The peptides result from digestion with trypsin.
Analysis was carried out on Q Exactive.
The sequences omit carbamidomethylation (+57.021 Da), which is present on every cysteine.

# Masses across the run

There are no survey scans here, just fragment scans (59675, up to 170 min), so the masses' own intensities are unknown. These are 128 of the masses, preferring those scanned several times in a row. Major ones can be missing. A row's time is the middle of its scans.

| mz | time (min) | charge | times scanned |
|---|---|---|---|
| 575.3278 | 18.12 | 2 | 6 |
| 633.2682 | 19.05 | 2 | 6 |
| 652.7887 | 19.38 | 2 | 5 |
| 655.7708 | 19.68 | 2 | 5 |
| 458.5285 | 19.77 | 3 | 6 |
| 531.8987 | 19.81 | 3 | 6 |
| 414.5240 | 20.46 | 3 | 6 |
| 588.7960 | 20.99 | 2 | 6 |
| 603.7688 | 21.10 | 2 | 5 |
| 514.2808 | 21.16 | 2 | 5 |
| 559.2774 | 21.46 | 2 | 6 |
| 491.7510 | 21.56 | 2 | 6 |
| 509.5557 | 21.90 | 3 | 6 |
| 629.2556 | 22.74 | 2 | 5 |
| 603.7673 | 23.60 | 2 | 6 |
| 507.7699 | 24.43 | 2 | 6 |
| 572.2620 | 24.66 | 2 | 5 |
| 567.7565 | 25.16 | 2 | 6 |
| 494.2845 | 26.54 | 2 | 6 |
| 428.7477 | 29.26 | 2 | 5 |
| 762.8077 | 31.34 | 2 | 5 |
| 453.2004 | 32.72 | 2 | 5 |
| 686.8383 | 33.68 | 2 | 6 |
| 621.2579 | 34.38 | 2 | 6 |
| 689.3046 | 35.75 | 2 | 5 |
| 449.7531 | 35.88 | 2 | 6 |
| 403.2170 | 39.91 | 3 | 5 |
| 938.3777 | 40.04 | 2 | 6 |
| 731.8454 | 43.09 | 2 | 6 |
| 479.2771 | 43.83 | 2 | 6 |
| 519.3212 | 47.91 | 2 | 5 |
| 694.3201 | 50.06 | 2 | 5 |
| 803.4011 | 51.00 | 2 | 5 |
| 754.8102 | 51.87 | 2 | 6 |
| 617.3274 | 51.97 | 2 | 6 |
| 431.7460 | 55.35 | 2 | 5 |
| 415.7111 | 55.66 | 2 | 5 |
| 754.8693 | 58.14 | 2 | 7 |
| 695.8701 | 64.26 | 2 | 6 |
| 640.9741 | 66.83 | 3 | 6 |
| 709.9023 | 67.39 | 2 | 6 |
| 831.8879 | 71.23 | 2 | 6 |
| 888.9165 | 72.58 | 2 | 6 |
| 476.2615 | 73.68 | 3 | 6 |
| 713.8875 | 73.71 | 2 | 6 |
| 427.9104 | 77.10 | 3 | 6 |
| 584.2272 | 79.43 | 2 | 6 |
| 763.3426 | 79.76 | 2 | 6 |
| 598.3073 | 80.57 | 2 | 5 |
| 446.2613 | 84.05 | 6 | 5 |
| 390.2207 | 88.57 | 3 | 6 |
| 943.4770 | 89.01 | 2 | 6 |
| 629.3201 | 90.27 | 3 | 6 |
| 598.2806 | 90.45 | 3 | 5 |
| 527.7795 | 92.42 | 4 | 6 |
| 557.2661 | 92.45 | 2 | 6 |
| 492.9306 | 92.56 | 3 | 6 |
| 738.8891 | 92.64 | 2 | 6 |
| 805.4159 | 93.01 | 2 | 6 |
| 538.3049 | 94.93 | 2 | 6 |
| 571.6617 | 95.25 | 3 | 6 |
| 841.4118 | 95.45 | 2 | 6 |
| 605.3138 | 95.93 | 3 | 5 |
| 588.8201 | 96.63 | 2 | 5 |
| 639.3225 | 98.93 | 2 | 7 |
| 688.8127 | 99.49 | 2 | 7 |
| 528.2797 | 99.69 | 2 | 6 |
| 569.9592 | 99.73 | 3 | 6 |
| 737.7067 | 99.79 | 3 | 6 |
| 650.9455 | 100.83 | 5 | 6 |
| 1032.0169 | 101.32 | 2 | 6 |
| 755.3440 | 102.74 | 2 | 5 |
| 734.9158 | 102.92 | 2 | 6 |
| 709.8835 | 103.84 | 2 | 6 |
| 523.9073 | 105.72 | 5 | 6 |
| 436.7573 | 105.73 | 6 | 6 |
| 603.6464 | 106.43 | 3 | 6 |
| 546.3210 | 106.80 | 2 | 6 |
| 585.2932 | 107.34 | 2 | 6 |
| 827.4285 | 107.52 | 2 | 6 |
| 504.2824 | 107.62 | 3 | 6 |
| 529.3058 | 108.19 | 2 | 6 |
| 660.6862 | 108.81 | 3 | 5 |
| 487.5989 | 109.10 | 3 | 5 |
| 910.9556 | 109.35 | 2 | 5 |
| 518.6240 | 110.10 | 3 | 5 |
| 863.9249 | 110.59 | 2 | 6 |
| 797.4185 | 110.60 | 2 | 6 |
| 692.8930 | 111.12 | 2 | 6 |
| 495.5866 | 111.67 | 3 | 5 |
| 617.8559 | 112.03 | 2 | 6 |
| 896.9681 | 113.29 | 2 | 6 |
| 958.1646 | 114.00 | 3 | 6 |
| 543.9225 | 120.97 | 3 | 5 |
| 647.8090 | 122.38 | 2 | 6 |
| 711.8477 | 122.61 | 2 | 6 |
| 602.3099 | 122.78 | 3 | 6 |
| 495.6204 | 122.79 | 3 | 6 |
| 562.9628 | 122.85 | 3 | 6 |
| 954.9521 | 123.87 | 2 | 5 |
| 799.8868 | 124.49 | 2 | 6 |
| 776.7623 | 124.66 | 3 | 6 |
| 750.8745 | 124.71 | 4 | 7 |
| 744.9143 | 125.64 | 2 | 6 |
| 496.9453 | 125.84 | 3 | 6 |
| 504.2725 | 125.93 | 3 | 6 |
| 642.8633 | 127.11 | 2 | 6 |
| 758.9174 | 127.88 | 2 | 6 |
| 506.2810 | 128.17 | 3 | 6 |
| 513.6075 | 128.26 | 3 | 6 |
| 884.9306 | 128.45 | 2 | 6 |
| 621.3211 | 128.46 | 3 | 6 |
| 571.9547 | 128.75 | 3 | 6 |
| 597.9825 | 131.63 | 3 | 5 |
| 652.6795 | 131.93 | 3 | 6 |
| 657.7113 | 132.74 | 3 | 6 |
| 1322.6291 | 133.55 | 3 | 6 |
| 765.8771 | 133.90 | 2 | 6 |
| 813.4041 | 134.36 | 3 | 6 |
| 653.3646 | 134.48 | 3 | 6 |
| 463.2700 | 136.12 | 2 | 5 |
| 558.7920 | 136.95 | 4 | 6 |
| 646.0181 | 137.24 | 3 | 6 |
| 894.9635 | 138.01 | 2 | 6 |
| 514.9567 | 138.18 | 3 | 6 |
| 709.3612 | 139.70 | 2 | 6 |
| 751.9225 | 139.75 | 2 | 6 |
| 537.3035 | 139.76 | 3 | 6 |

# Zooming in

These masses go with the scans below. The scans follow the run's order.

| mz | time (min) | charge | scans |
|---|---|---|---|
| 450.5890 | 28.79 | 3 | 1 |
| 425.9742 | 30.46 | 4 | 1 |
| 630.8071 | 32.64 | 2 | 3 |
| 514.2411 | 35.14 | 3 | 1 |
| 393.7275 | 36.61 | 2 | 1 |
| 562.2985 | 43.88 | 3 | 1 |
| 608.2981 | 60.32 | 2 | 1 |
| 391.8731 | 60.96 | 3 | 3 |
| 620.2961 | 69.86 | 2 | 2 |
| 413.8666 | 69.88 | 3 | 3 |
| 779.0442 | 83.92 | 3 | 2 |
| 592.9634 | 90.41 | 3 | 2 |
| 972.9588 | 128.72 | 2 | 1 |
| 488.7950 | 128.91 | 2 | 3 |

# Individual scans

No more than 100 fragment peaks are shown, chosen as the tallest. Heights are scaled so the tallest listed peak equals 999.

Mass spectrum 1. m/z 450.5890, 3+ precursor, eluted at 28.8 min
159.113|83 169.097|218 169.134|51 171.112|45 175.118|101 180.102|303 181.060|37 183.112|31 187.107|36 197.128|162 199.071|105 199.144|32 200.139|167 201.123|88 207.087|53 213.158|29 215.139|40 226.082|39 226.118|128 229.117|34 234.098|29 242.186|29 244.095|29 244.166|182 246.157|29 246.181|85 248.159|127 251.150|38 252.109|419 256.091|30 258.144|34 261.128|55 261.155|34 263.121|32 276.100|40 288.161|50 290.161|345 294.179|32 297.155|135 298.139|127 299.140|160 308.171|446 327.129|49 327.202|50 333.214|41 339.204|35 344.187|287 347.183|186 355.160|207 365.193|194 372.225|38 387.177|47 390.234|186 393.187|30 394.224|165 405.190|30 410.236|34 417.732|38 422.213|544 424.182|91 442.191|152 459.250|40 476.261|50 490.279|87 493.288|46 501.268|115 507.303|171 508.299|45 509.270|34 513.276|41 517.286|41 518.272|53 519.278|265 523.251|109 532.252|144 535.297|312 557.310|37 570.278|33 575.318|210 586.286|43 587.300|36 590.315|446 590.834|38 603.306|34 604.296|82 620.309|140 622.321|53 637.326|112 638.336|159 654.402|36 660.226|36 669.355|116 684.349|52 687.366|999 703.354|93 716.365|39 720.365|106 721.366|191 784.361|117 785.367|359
Rank 1: GLHNLKPAEGSVK (99%)
Fragment matches:
b2 171.112
y4-NH3++ 187.107
y2 246.181
b3-H2O 290.161
int PAE 298.139
b3 308.171
y3 333.214
y7++ 344.187
int PAEG 355.160
int LHN 365.193
y4-H2O 372.225
y4 390.234
b4-NH3 405.190
b4 422.213
int PAEGS 442.191
int HNLK 493.288
y5-H2O 501.268
a5 507.303
b5-H2O 517.286
b5-NH3 518.272
y5 519.278
b5 535.297
y6 590.315
y7-H2O 669.355
y7 687.366

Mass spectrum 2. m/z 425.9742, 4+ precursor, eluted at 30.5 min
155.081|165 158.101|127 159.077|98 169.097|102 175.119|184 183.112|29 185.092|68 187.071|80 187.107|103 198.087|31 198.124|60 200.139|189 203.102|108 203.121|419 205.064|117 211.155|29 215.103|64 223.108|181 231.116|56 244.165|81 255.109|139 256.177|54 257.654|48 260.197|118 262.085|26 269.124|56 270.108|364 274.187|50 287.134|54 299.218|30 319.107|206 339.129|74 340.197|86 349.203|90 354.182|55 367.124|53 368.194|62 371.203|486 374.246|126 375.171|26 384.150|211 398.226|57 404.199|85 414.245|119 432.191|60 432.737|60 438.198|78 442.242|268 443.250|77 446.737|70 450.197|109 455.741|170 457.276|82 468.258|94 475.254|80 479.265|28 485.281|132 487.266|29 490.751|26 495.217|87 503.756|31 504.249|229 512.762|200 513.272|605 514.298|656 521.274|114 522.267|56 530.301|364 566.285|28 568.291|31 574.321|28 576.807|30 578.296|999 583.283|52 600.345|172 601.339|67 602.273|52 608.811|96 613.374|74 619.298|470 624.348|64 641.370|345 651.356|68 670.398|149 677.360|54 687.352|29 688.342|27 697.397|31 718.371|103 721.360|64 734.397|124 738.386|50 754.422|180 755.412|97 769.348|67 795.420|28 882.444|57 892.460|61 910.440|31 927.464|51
Rank 1: RVDAAKPGDNVGM(ox)NIK (99%)
Fragment matches:
b2 256.177
y2 260.197
int PGD 270.108
int GM(ox)N 319.107
b3-NH3 354.182
b3 371.203
int M(ox)NI 375.171
int PGDN 384.150
b8++ 398.226
a4 414.245
int GM(ox)NI 432.191
b4 442.242
b9-H2O++ 446.737
b9++ 455.741
y4-CH4SO 457.276
a5 485.281
b10-H2O++ 503.756
y4-NH3 504.249
b10++ 512.762
b5 513.272
y5-CH4SO 514.298
y4 521.274
y5 578.296
a6 613.374
b6-NH3 624.348
b6 641.370
y6 677.360
b9-H2O 892.460

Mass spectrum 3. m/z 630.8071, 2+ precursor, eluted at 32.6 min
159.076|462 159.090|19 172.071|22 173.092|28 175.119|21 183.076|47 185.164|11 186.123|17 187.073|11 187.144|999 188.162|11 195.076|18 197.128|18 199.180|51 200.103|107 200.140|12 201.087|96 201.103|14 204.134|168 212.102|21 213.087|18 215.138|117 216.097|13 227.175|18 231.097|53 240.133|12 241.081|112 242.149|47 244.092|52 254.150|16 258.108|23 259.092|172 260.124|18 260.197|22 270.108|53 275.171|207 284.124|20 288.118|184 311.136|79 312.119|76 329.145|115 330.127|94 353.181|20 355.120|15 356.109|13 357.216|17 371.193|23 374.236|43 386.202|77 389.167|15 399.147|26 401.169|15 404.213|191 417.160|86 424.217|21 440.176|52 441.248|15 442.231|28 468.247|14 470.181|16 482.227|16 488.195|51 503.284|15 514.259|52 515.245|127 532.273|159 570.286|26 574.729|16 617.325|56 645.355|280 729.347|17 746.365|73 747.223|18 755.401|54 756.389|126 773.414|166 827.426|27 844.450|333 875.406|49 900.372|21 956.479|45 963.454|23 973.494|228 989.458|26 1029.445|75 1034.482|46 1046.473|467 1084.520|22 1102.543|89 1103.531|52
Rank 1: SAEEAQLQEAGK (99%)
Fragment matches:
b2 159.076
int AE-CO 173.092
int AE-H2O 183.076
y2-H2O 186.123
int AQ 200.103
int AE 201.087
y2 204.134
int EE-CO 231.097
int EE-H2O 241.081
int QL 242.149
int QE 258.108
int EE 259.092
a3 260.124
b3-H2O 270.108
y3 275.171
b3 288.118
int EAQ-H2O 311.136
int AEE-H2O 312.119
int EAQ 329.145
int AEE 330.127
int LQE-H2O 353.181
int LQE 371.193
y4-H2O 386.202
a4 389.167
b4-H2O 399.147
y4 404.213
b4 417.160
int AQLQ 441.248
int EAQL 442.231
b5 488.195
y5-H2O 514.259
y5-NH3 515.245
y5 532.273
y6 645.355
b7 729.347
y7-H2O 755.401
y7-NH3 756.389
y7 773.414
y8-NH3 827.426
y8 844.450
y9 973.494
y10-H2O 1084.520
y10 1102.543

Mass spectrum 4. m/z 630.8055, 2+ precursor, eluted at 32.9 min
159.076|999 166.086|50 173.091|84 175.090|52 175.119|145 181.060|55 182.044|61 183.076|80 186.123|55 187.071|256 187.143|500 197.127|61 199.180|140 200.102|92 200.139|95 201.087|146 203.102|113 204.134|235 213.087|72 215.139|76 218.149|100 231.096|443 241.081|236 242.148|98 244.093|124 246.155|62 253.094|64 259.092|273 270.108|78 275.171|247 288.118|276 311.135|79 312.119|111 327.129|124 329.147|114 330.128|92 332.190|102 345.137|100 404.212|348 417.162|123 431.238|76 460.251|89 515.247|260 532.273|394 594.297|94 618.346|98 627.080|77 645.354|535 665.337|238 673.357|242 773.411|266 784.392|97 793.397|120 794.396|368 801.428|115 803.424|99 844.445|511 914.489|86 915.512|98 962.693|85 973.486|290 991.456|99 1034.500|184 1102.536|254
Same precursor as scan 3 and at about the same time. Recurring here: scan 3's y3, y4, y5, y6, y7, y8, y9 and y10.
Rank 1: SAEEAQLQEAGK (99%)
Fragment matches:
b2 159.076
int AE-CO 173.091
int AE-H2O 183.076
y2-H2O 186.123
int AQ 200.102
int AE 201.087
y2 204.134
int EE-CO 231.096
int EE-H2O 241.081
int QL 242.148
int EE 259.092
b3-H2O 270.108
y3 275.171
b3 288.118
int EAQ-H2O 311.135
int AEE-H2O 312.119
int EAQ 329.147
int AEE 330.128
y4 404.212
b4 417.162
y5-NH3 515.247
y5 532.273
y6 645.354
y7 773.411
y8 844.445
y9 973.486
y10 1102.536

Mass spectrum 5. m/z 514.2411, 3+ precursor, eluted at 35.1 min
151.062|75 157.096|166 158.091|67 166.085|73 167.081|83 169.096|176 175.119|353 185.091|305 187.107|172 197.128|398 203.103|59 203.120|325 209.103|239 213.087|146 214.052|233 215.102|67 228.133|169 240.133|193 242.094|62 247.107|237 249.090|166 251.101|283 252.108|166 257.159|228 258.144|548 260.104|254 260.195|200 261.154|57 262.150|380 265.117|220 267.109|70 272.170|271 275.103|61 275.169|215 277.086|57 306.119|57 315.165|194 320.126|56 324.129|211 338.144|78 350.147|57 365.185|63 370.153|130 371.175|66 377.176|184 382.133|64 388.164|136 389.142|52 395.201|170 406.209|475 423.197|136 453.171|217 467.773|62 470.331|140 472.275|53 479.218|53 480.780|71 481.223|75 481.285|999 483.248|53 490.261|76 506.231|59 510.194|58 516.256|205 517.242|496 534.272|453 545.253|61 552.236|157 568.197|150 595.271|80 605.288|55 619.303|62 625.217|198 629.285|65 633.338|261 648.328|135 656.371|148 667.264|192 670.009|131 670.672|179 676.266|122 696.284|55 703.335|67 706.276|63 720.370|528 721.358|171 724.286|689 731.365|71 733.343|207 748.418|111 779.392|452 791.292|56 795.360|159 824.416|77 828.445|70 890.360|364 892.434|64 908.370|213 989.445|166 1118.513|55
Rank 1: VDAHEDGPSVQMQK (99%)
Fragment matches:
a2 187.107
b2 215.102
y2-H2O 257.159
a3 258.144
y2 275.169
int SVQ 315.165
int DAH 324.129
int AHE 338.144
int HED 382.133
int QMQ 388.164
a4 395.201
y3 406.209
b4 423.197
int DAHE 453.171
y4-H2O 516.256
y4-NH3 517.242
y4 534.272
b5 552.236
y5 633.338
b6 667.264
y6-NH3 703.335
b7-H2O 706.276
y6 720.370
b7 724.286
b9-H2O 890.360
b9 908.370
y10 1118.513

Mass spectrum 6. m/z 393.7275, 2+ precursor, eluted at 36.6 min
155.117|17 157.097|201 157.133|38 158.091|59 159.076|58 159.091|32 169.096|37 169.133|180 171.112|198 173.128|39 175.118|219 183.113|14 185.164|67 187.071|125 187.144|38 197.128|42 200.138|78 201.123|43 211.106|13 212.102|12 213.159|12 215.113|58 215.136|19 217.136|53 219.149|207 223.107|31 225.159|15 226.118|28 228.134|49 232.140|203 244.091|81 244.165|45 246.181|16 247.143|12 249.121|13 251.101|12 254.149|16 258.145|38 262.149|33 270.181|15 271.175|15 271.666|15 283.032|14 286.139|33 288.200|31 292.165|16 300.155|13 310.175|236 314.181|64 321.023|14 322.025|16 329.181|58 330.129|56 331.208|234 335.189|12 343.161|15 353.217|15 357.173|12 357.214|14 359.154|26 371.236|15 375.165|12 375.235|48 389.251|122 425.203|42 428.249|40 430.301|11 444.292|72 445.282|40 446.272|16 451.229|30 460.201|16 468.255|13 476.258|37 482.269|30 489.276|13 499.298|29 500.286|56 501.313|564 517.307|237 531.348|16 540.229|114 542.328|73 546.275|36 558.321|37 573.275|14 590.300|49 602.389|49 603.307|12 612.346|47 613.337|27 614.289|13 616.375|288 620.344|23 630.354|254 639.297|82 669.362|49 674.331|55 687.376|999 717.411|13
Rank 1: VGEGIVGR (99%)
Fragment matches:
b2 157.097
y1-NH3 158.091
int GE-CO 159.076
int GI 171.112
y1 175.118
int IV-CO 185.164
int GE 187.071
int IV 213.159
y2-NH3 215.113
y2 232.140
int GEG 244.091
a3 258.145
int GIV 270.181
b3 286.139
int EGI 300.155
y3-NH3 314.181
y3 331.208
y7-H2O++ 335.189
b4 343.161
int GEGI 357.173
y4 444.292
y5 501.313
y6 630.354
y7-H2O 669.362
y7 687.376

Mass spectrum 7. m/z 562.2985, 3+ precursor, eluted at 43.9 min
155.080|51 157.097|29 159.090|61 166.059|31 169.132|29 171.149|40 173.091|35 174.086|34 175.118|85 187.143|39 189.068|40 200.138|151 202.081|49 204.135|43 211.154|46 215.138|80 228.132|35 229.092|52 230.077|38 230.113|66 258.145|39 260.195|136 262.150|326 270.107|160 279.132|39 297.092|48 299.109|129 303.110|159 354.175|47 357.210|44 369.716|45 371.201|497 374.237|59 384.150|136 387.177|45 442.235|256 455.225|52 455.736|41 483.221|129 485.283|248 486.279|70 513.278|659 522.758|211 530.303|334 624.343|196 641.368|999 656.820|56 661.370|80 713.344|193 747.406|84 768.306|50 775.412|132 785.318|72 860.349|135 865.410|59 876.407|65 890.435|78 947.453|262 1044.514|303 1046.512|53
Against scan 2, the neutral mass is about 15.99 Da lighter. Recurring here: that scan's b3, b4, b5, b6, b9++ and y2. Moved by the same mass: scan 2's y6 to 661.370.
Rank 1: RVDAAKPGDNVGMNIK (99%)
Fragment matches:
int PG 155.080
int VG 157.097
int GM 189.068
int AK 200.138
int DN-CO 202.081
int NI 228.132
int DN 230.077
y2 260.195
int PGD 270.107
int GMN 303.110
b3-NH3 354.175
y3-NH3 357.210
b7++ 369.716
b3 371.201
y3 374.237
int PGDN 384.150
b4 442.235
b9++ 455.736
int PGDNV 483.221
a5 485.283
b5 513.278
y10++ 522.758
b6-NH3 624.343
b6 641.368
y6 661.370
b14++ 713.344
y7 775.412
y8 890.435
y9 947.453
y10 1044.514

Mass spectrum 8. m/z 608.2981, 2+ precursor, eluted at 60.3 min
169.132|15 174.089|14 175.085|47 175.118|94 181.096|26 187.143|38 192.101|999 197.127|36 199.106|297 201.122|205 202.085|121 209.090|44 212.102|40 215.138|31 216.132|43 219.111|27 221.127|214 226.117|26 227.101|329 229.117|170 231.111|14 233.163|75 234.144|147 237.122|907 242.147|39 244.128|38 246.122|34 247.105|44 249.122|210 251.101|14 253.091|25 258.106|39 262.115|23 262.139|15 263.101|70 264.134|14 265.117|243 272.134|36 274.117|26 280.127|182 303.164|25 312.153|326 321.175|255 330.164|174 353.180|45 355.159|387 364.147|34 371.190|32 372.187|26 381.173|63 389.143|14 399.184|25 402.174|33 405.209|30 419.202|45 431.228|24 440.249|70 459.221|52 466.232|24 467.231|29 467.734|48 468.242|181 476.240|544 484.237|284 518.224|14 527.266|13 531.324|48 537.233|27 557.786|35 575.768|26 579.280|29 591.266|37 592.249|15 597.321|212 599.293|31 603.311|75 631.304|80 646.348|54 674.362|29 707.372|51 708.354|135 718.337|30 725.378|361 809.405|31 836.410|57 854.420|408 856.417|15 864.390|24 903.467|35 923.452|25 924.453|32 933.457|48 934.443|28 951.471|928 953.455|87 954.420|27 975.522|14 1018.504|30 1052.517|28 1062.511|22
Rank 1: YTPEQLYSSK (99%)
Fragment matches:
int TP-H2O 181.096
int TP 199.106
int PE-H2O 209.090
y2-H2O 216.132
int PE 227.101
y2 234.144
a2 237.122
int QL 242.147
b2-H2O 247.105
int YS 251.101
int EQ 258.106
b2 265.117
y3-H2O 303.164
y3 321.175
int EQL-H2O 353.180
int PEQ 355.159
int EQL 371.190
int QLY 405.209
y7-NH3++ 419.202
y8-H2O++ 467.231
int PEQL 468.242
y8++ 476.240
y4 484.237
y5 597.321
prec-H2O++ 599.293
int PEQLY 631.304
y6-H2O 707.372
y6-NH3 708.354
int PEQLYS 718.337
y6 725.378
y7-H2O 836.410
y7 854.420
y8-H2O 933.457
y8-NH3 934.443
y8 951.471
y9 1052.517

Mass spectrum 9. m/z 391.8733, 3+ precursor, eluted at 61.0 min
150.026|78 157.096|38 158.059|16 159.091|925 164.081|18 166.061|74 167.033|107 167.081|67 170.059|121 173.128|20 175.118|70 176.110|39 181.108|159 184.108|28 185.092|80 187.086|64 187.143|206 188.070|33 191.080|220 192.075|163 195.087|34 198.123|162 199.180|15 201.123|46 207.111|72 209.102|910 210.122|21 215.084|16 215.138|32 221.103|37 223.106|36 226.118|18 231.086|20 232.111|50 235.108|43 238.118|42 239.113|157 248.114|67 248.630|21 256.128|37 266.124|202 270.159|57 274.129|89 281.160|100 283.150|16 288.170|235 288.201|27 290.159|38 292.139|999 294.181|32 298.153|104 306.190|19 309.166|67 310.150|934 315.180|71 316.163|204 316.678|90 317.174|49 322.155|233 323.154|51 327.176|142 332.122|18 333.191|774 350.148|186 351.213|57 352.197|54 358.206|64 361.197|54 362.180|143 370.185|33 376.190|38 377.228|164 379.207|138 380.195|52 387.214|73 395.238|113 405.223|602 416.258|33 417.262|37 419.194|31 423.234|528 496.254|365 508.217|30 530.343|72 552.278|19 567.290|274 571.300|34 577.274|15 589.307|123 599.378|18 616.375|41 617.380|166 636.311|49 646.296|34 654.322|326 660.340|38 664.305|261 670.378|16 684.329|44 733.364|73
Rank 1: AHTIPSAYWK (99%)
Fragment matches:
int PS-CO 157.096
Imm-W 159.091
int PS-H2O 167.081
a2 181.108
int PS 185.092
int TI-CO 187.143
int AY-CO 207.111
b2 209.102
int TI 215.138
int HT-H2O 221.103
int AY 235.108
int PSA-H2O 238.118
int HT 239.113
y3++ 248.630
int PSA 256.128
b3-H2O 292.139
b3 310.150
y2-H2O 315.180
y2-NH3 316.163
int YW-CO 322.155
y2 333.191
int YW 350.148
int HTI 352.197
y6++ 376.190
a4 395.238
b4-H2O 405.223
int PSAY 419.194
b4 423.234
y3 496.254
int SAYW 508.217
y4 567.290
b6-H2O 589.307
y5-H2O 636.311
y5 654.322
b7-H2O 660.340
y6-H2O 733.364

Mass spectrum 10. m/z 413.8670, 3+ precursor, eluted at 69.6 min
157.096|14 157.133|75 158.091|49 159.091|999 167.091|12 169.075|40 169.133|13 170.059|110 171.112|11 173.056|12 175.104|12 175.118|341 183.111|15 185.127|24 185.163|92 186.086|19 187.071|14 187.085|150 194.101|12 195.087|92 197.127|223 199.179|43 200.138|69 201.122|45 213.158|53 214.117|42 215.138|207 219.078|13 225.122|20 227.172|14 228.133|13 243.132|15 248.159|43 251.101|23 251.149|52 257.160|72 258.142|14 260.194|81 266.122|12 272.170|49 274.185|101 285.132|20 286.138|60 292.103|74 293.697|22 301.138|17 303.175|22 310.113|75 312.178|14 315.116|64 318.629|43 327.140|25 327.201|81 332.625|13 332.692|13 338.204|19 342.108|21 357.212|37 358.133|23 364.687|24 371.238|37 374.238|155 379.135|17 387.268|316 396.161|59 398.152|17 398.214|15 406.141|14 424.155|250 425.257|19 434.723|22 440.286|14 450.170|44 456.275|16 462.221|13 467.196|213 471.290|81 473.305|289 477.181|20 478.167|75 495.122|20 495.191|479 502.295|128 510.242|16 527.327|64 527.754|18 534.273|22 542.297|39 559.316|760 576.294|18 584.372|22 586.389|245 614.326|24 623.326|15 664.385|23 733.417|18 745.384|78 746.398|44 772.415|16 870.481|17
Rank 1: HGDNAWGDIVR (99%)
Fragment matches:
y1-NH3 158.091
Imm-W 159.091
a2 167.091
int GD 173.056
y1 175.118
int IV-CO 185.163
int NA 186.086
b2 195.087
int IV 213.158
y2-NH3 257.160
y2 274.185
int GDI 286.138
b3-H2O 292.103
b3 310.113
b6-NH3++ 332.625
int GDNA 358.133
y6-NH3++ 364.687
y3 387.268
a4 396.161
b4-H2O 406.141
b4 424.155
a5 467.196
b5-H2O 477.181
b5-NH3 478.167
b5 495.191
y4 502.295
y5 559.316

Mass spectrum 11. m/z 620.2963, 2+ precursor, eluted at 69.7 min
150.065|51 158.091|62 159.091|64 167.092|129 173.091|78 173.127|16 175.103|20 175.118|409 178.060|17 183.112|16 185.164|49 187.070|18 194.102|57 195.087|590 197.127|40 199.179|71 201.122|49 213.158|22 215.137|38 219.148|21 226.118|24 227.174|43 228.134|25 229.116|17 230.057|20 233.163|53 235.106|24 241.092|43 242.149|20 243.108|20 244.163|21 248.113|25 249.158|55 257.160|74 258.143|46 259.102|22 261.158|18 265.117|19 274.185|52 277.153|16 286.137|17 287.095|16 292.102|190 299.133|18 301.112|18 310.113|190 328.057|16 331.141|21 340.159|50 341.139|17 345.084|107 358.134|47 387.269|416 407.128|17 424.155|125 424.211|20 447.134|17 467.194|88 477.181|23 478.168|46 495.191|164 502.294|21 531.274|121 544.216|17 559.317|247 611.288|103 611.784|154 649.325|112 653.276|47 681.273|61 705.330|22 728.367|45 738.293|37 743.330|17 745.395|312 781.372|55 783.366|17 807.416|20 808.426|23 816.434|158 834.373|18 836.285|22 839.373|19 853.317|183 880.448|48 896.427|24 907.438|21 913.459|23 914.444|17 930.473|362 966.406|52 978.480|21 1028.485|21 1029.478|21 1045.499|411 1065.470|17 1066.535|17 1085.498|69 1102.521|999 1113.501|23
The same neutral mass as scan 10, in a different charge state and at about the same time. Shared peaks include scan 10's b3, b4, b5, y1, y2, y3, y4 and y5.
Rank 1: HGDNAWGDIVR (99%)
Fragment matches:
y1-NH3 158.091
Imm-W 159.091
a2 167.092
y1 175.118
int IV-CO 185.164
b2 195.087
int DI-CO 201.122
int IV 213.158
int DI 229.116
y2-NH3 257.160
y2 274.185
int GDI 286.137
int GDN 287.095
b3-H2O 292.102
int DNA 301.112
b3 310.113
b6++ 341.139
int GDNA 358.134
y3 387.269
b4-NH3 407.128
b4 424.155
a5 467.194
b5-H2O 477.181
b5-NH3 478.168
b5 495.191
y4 502.294
y5 559.317
prec-H2O++ 611.288
prec-NH3++ 611.784
a6 653.276
b6 681.273
y6-NH3 728.367
b7 738.293
y6 745.395
y7 816.434
b8-NH3 836.285
b8 853.317
y8 930.473
b9 966.406
y9 1045.499
b10 1065.470
y10-NH3 1085.498
y10 1102.521

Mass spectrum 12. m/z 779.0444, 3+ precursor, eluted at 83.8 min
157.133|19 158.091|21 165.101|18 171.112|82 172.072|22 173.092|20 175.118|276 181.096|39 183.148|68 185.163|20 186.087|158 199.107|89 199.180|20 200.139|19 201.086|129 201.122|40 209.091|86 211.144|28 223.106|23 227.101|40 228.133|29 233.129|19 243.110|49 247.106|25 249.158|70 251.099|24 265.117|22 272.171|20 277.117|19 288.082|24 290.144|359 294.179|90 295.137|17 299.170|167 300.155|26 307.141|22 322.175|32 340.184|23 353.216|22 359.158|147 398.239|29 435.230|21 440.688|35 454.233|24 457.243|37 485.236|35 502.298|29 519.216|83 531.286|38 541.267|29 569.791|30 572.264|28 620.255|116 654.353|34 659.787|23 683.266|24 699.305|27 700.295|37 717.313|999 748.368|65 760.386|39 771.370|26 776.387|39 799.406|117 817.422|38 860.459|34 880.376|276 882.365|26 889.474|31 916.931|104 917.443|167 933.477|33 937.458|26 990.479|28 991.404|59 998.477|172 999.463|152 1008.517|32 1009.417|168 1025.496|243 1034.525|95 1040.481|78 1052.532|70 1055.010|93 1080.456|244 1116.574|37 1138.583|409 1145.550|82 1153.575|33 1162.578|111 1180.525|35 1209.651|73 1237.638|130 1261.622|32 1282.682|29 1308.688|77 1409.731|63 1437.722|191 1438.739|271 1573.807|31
Rank 1: EPIYSARPELVAEYPTNDDR (99%)
Fragment matches:
y1-NH3 158.091
int VA 171.112
int AE-CO 173.092
y1 175.118
int PI-CO 183.148
a2 199.107
int AE 201.086
b2-H2O 209.091
int PI 211.144
int YS-CO 223.106
b2 227.101
int YS 251.099
y2 290.144
int VAE 300.155
b3-H2O 322.175
b3 340.184
y6++ 359.158
y7++ 440.688
b4-H2O 485.236
y4 519.216
b10-H2O++ 569.791
b5-H2O 572.264
y5 620.255
y6-H2O 699.305
y6-NH3 700.295
y6 717.313
b7-H2O 799.406
b7 817.422
y7 880.376
y16++ 916.931
y8-H2O 991.404
y17++ 998.477
y8 1009.417
b9-H2O 1025.496
y18++ 1055.010
y9 1080.456
b10-H2O 1138.583
b11-H2O 1237.638
b12-H2O 1308.688
b13-H2O 1437.722

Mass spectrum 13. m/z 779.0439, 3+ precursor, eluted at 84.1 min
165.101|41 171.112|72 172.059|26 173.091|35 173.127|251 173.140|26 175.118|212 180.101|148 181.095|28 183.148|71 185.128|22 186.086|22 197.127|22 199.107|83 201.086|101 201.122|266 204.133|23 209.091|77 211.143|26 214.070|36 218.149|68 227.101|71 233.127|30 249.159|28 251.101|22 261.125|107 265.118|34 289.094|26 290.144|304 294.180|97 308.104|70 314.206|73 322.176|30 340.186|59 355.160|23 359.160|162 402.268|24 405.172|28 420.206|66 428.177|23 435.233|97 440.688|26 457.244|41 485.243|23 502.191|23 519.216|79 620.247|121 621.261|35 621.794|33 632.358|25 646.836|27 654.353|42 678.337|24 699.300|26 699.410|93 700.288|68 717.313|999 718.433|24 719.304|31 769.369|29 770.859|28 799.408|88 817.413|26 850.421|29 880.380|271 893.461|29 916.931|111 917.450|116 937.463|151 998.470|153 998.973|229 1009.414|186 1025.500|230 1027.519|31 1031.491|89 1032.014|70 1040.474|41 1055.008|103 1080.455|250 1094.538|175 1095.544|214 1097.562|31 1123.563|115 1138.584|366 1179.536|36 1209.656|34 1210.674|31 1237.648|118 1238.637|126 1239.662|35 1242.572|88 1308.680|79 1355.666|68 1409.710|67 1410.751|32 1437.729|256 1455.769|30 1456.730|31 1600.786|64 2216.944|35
Same precursor as scan 12 and at about the same time. Shared peaks include that scan's y6++, y7, y7++, y8, y9, y16++, y17++ and y18++.
Rank 1: EPIYSARPELVAEYPTNDDR (99%)
Fragment matches:
int VA 171.112
int AE-CO 173.091
y1 175.118
int PI-CO 183.148
a2 199.107
int AE 201.086
b2-H2O 209.091
int PI 211.143
b2 227.101
int YS 251.101
y2 290.144
b3-H2O 322.176
b3 340.186
y6++ 359.160
y3 405.172
int PTND 428.177
y7++ 440.688
b4-H2O 485.243
y4-NH3 502.191
y4 519.216
y6-H2O 699.300
y6-NH3 700.288
y6 717.313
b7-H2O 799.408
b7 817.413
y7 880.380
y16++ 916.931
y17++ 998.470
y17++ M+1 998.973
y8 1009.414
b9-H2O 1025.500
y18++ 1055.008
y9 1080.455
y19-H2O++ 1094.538
b10-H2O 1138.584
y10 1179.536
b11-H2O 1237.648
b11-NH3 1238.637
b12-H2O 1308.680
b13-H2O 1437.729
b13 1455.769
b14-H2O 1600.786

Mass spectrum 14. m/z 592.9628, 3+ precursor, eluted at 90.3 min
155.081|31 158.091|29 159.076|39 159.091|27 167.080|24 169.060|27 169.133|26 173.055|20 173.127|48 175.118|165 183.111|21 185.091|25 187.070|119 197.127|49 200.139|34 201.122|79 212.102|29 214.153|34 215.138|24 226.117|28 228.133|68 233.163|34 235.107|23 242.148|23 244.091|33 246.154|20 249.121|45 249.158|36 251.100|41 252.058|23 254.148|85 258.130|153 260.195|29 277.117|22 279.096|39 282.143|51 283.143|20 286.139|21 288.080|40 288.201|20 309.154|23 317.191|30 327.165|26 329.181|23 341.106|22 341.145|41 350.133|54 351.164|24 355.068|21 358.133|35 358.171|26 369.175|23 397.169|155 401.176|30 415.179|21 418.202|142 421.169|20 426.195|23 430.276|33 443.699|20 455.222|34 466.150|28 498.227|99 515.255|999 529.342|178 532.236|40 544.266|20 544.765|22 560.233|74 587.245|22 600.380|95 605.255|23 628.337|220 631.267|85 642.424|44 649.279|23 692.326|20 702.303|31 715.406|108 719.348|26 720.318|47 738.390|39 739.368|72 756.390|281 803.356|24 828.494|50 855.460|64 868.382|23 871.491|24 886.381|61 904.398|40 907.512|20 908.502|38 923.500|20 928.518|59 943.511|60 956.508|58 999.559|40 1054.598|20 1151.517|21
Rank 1: EGLDYAATTVQLPGGER (99%)
Fragment matches:
int PG 155.081
y1-NH3 158.091
a2 159.076
b2-H2O 169.060
int TV-CO 173.127
y1 175.118
int TV-H2O 183.111
b2 187.070
int VQ-CO 200.139
int TV 201.122
int PGG 212.102
int QL-CO 214.153
int VQ 228.133
int YA 235.107
int QL 242.148
int GGE 244.091
int DY-CO 251.100
y5++ 258.130
int DY 279.096
b3-H2O 282.143
int GLD 286.139
int TVQ 329.181
int PGGE 341.145
int DYA 350.133
b4-H2O 397.169
y4-NH3 401.176
b4 415.179
y4 418.202
int DYAA 421.169
y5-NH3 498.227
y5 515.255
b5-H2O 560.233
y6 628.337
b6-H2O 631.267
b6 649.279
a7 692.326
b7-H2O 702.303
b7 720.318
y7-H2O 738.390
y14++ 739.368
y7 756.390
b8-H2O 803.356
y8 855.460
b9-H2O 904.398
y9 956.508

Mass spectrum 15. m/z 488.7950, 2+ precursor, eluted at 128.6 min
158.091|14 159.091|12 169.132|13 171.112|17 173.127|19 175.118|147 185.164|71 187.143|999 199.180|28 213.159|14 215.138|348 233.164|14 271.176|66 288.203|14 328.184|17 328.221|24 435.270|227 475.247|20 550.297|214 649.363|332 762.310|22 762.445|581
Rank 1: TLLVDFLR (99%)
Fragment matches:
y1-NH3 158.091
y1 175.118
int LV-CO 185.164
a2 187.143
int LV 213.159
b2 215.138
y2-NH3 271.176
y2 288.203
int LVD 328.184
b3 328.221
y3 435.270
y4 550.297
y5 649.363
y6 762.445

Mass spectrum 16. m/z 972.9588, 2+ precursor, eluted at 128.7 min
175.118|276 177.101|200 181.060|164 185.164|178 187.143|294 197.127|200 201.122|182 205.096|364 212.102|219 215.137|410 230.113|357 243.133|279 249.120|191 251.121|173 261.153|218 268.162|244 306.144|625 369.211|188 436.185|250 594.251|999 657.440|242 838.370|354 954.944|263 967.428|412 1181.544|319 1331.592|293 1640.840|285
Rank 1: GFTLENTTLEMLGTCEK with an M+1 precursor (90%)
Fragment matches:
a2 177.101
int TL-CO 187.143
int TL-H2O 197.127
b2 205.096
int TL 215.137
int LE 243.133
int FT 249.120
b3 306.144
y3 436.185
y5 594.251
y7 838.370
y8 967.428
y10 1181.544

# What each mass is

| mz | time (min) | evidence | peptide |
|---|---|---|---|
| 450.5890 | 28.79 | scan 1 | GLHNLKPAEGSVK |
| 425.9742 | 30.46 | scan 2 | RVDAAKPGDNVGM(ox)NIK |
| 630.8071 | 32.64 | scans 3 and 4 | SAEEAQLQEAGK |
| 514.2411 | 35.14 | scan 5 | VDAHEDGPSVQMQK |
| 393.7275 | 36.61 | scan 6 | VGEGIVGR |
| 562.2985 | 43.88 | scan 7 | RVDAAKPGDNVGMNIK |
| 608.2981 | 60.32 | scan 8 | YTPEQLYSSK |
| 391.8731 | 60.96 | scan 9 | AHTIPSAYWK |
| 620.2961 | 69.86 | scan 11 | HGDNAWGDIVR |
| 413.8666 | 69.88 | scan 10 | HGDNAWGDIVR |
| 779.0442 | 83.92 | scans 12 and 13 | EPIYSARPELVAEYPTNDDR |
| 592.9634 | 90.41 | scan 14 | EGLDYAATTVQLPGGER |
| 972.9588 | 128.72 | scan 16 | GFTLENTTLEMLGTCEK with an M+1 precursor |
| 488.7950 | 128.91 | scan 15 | TLLVDFLR |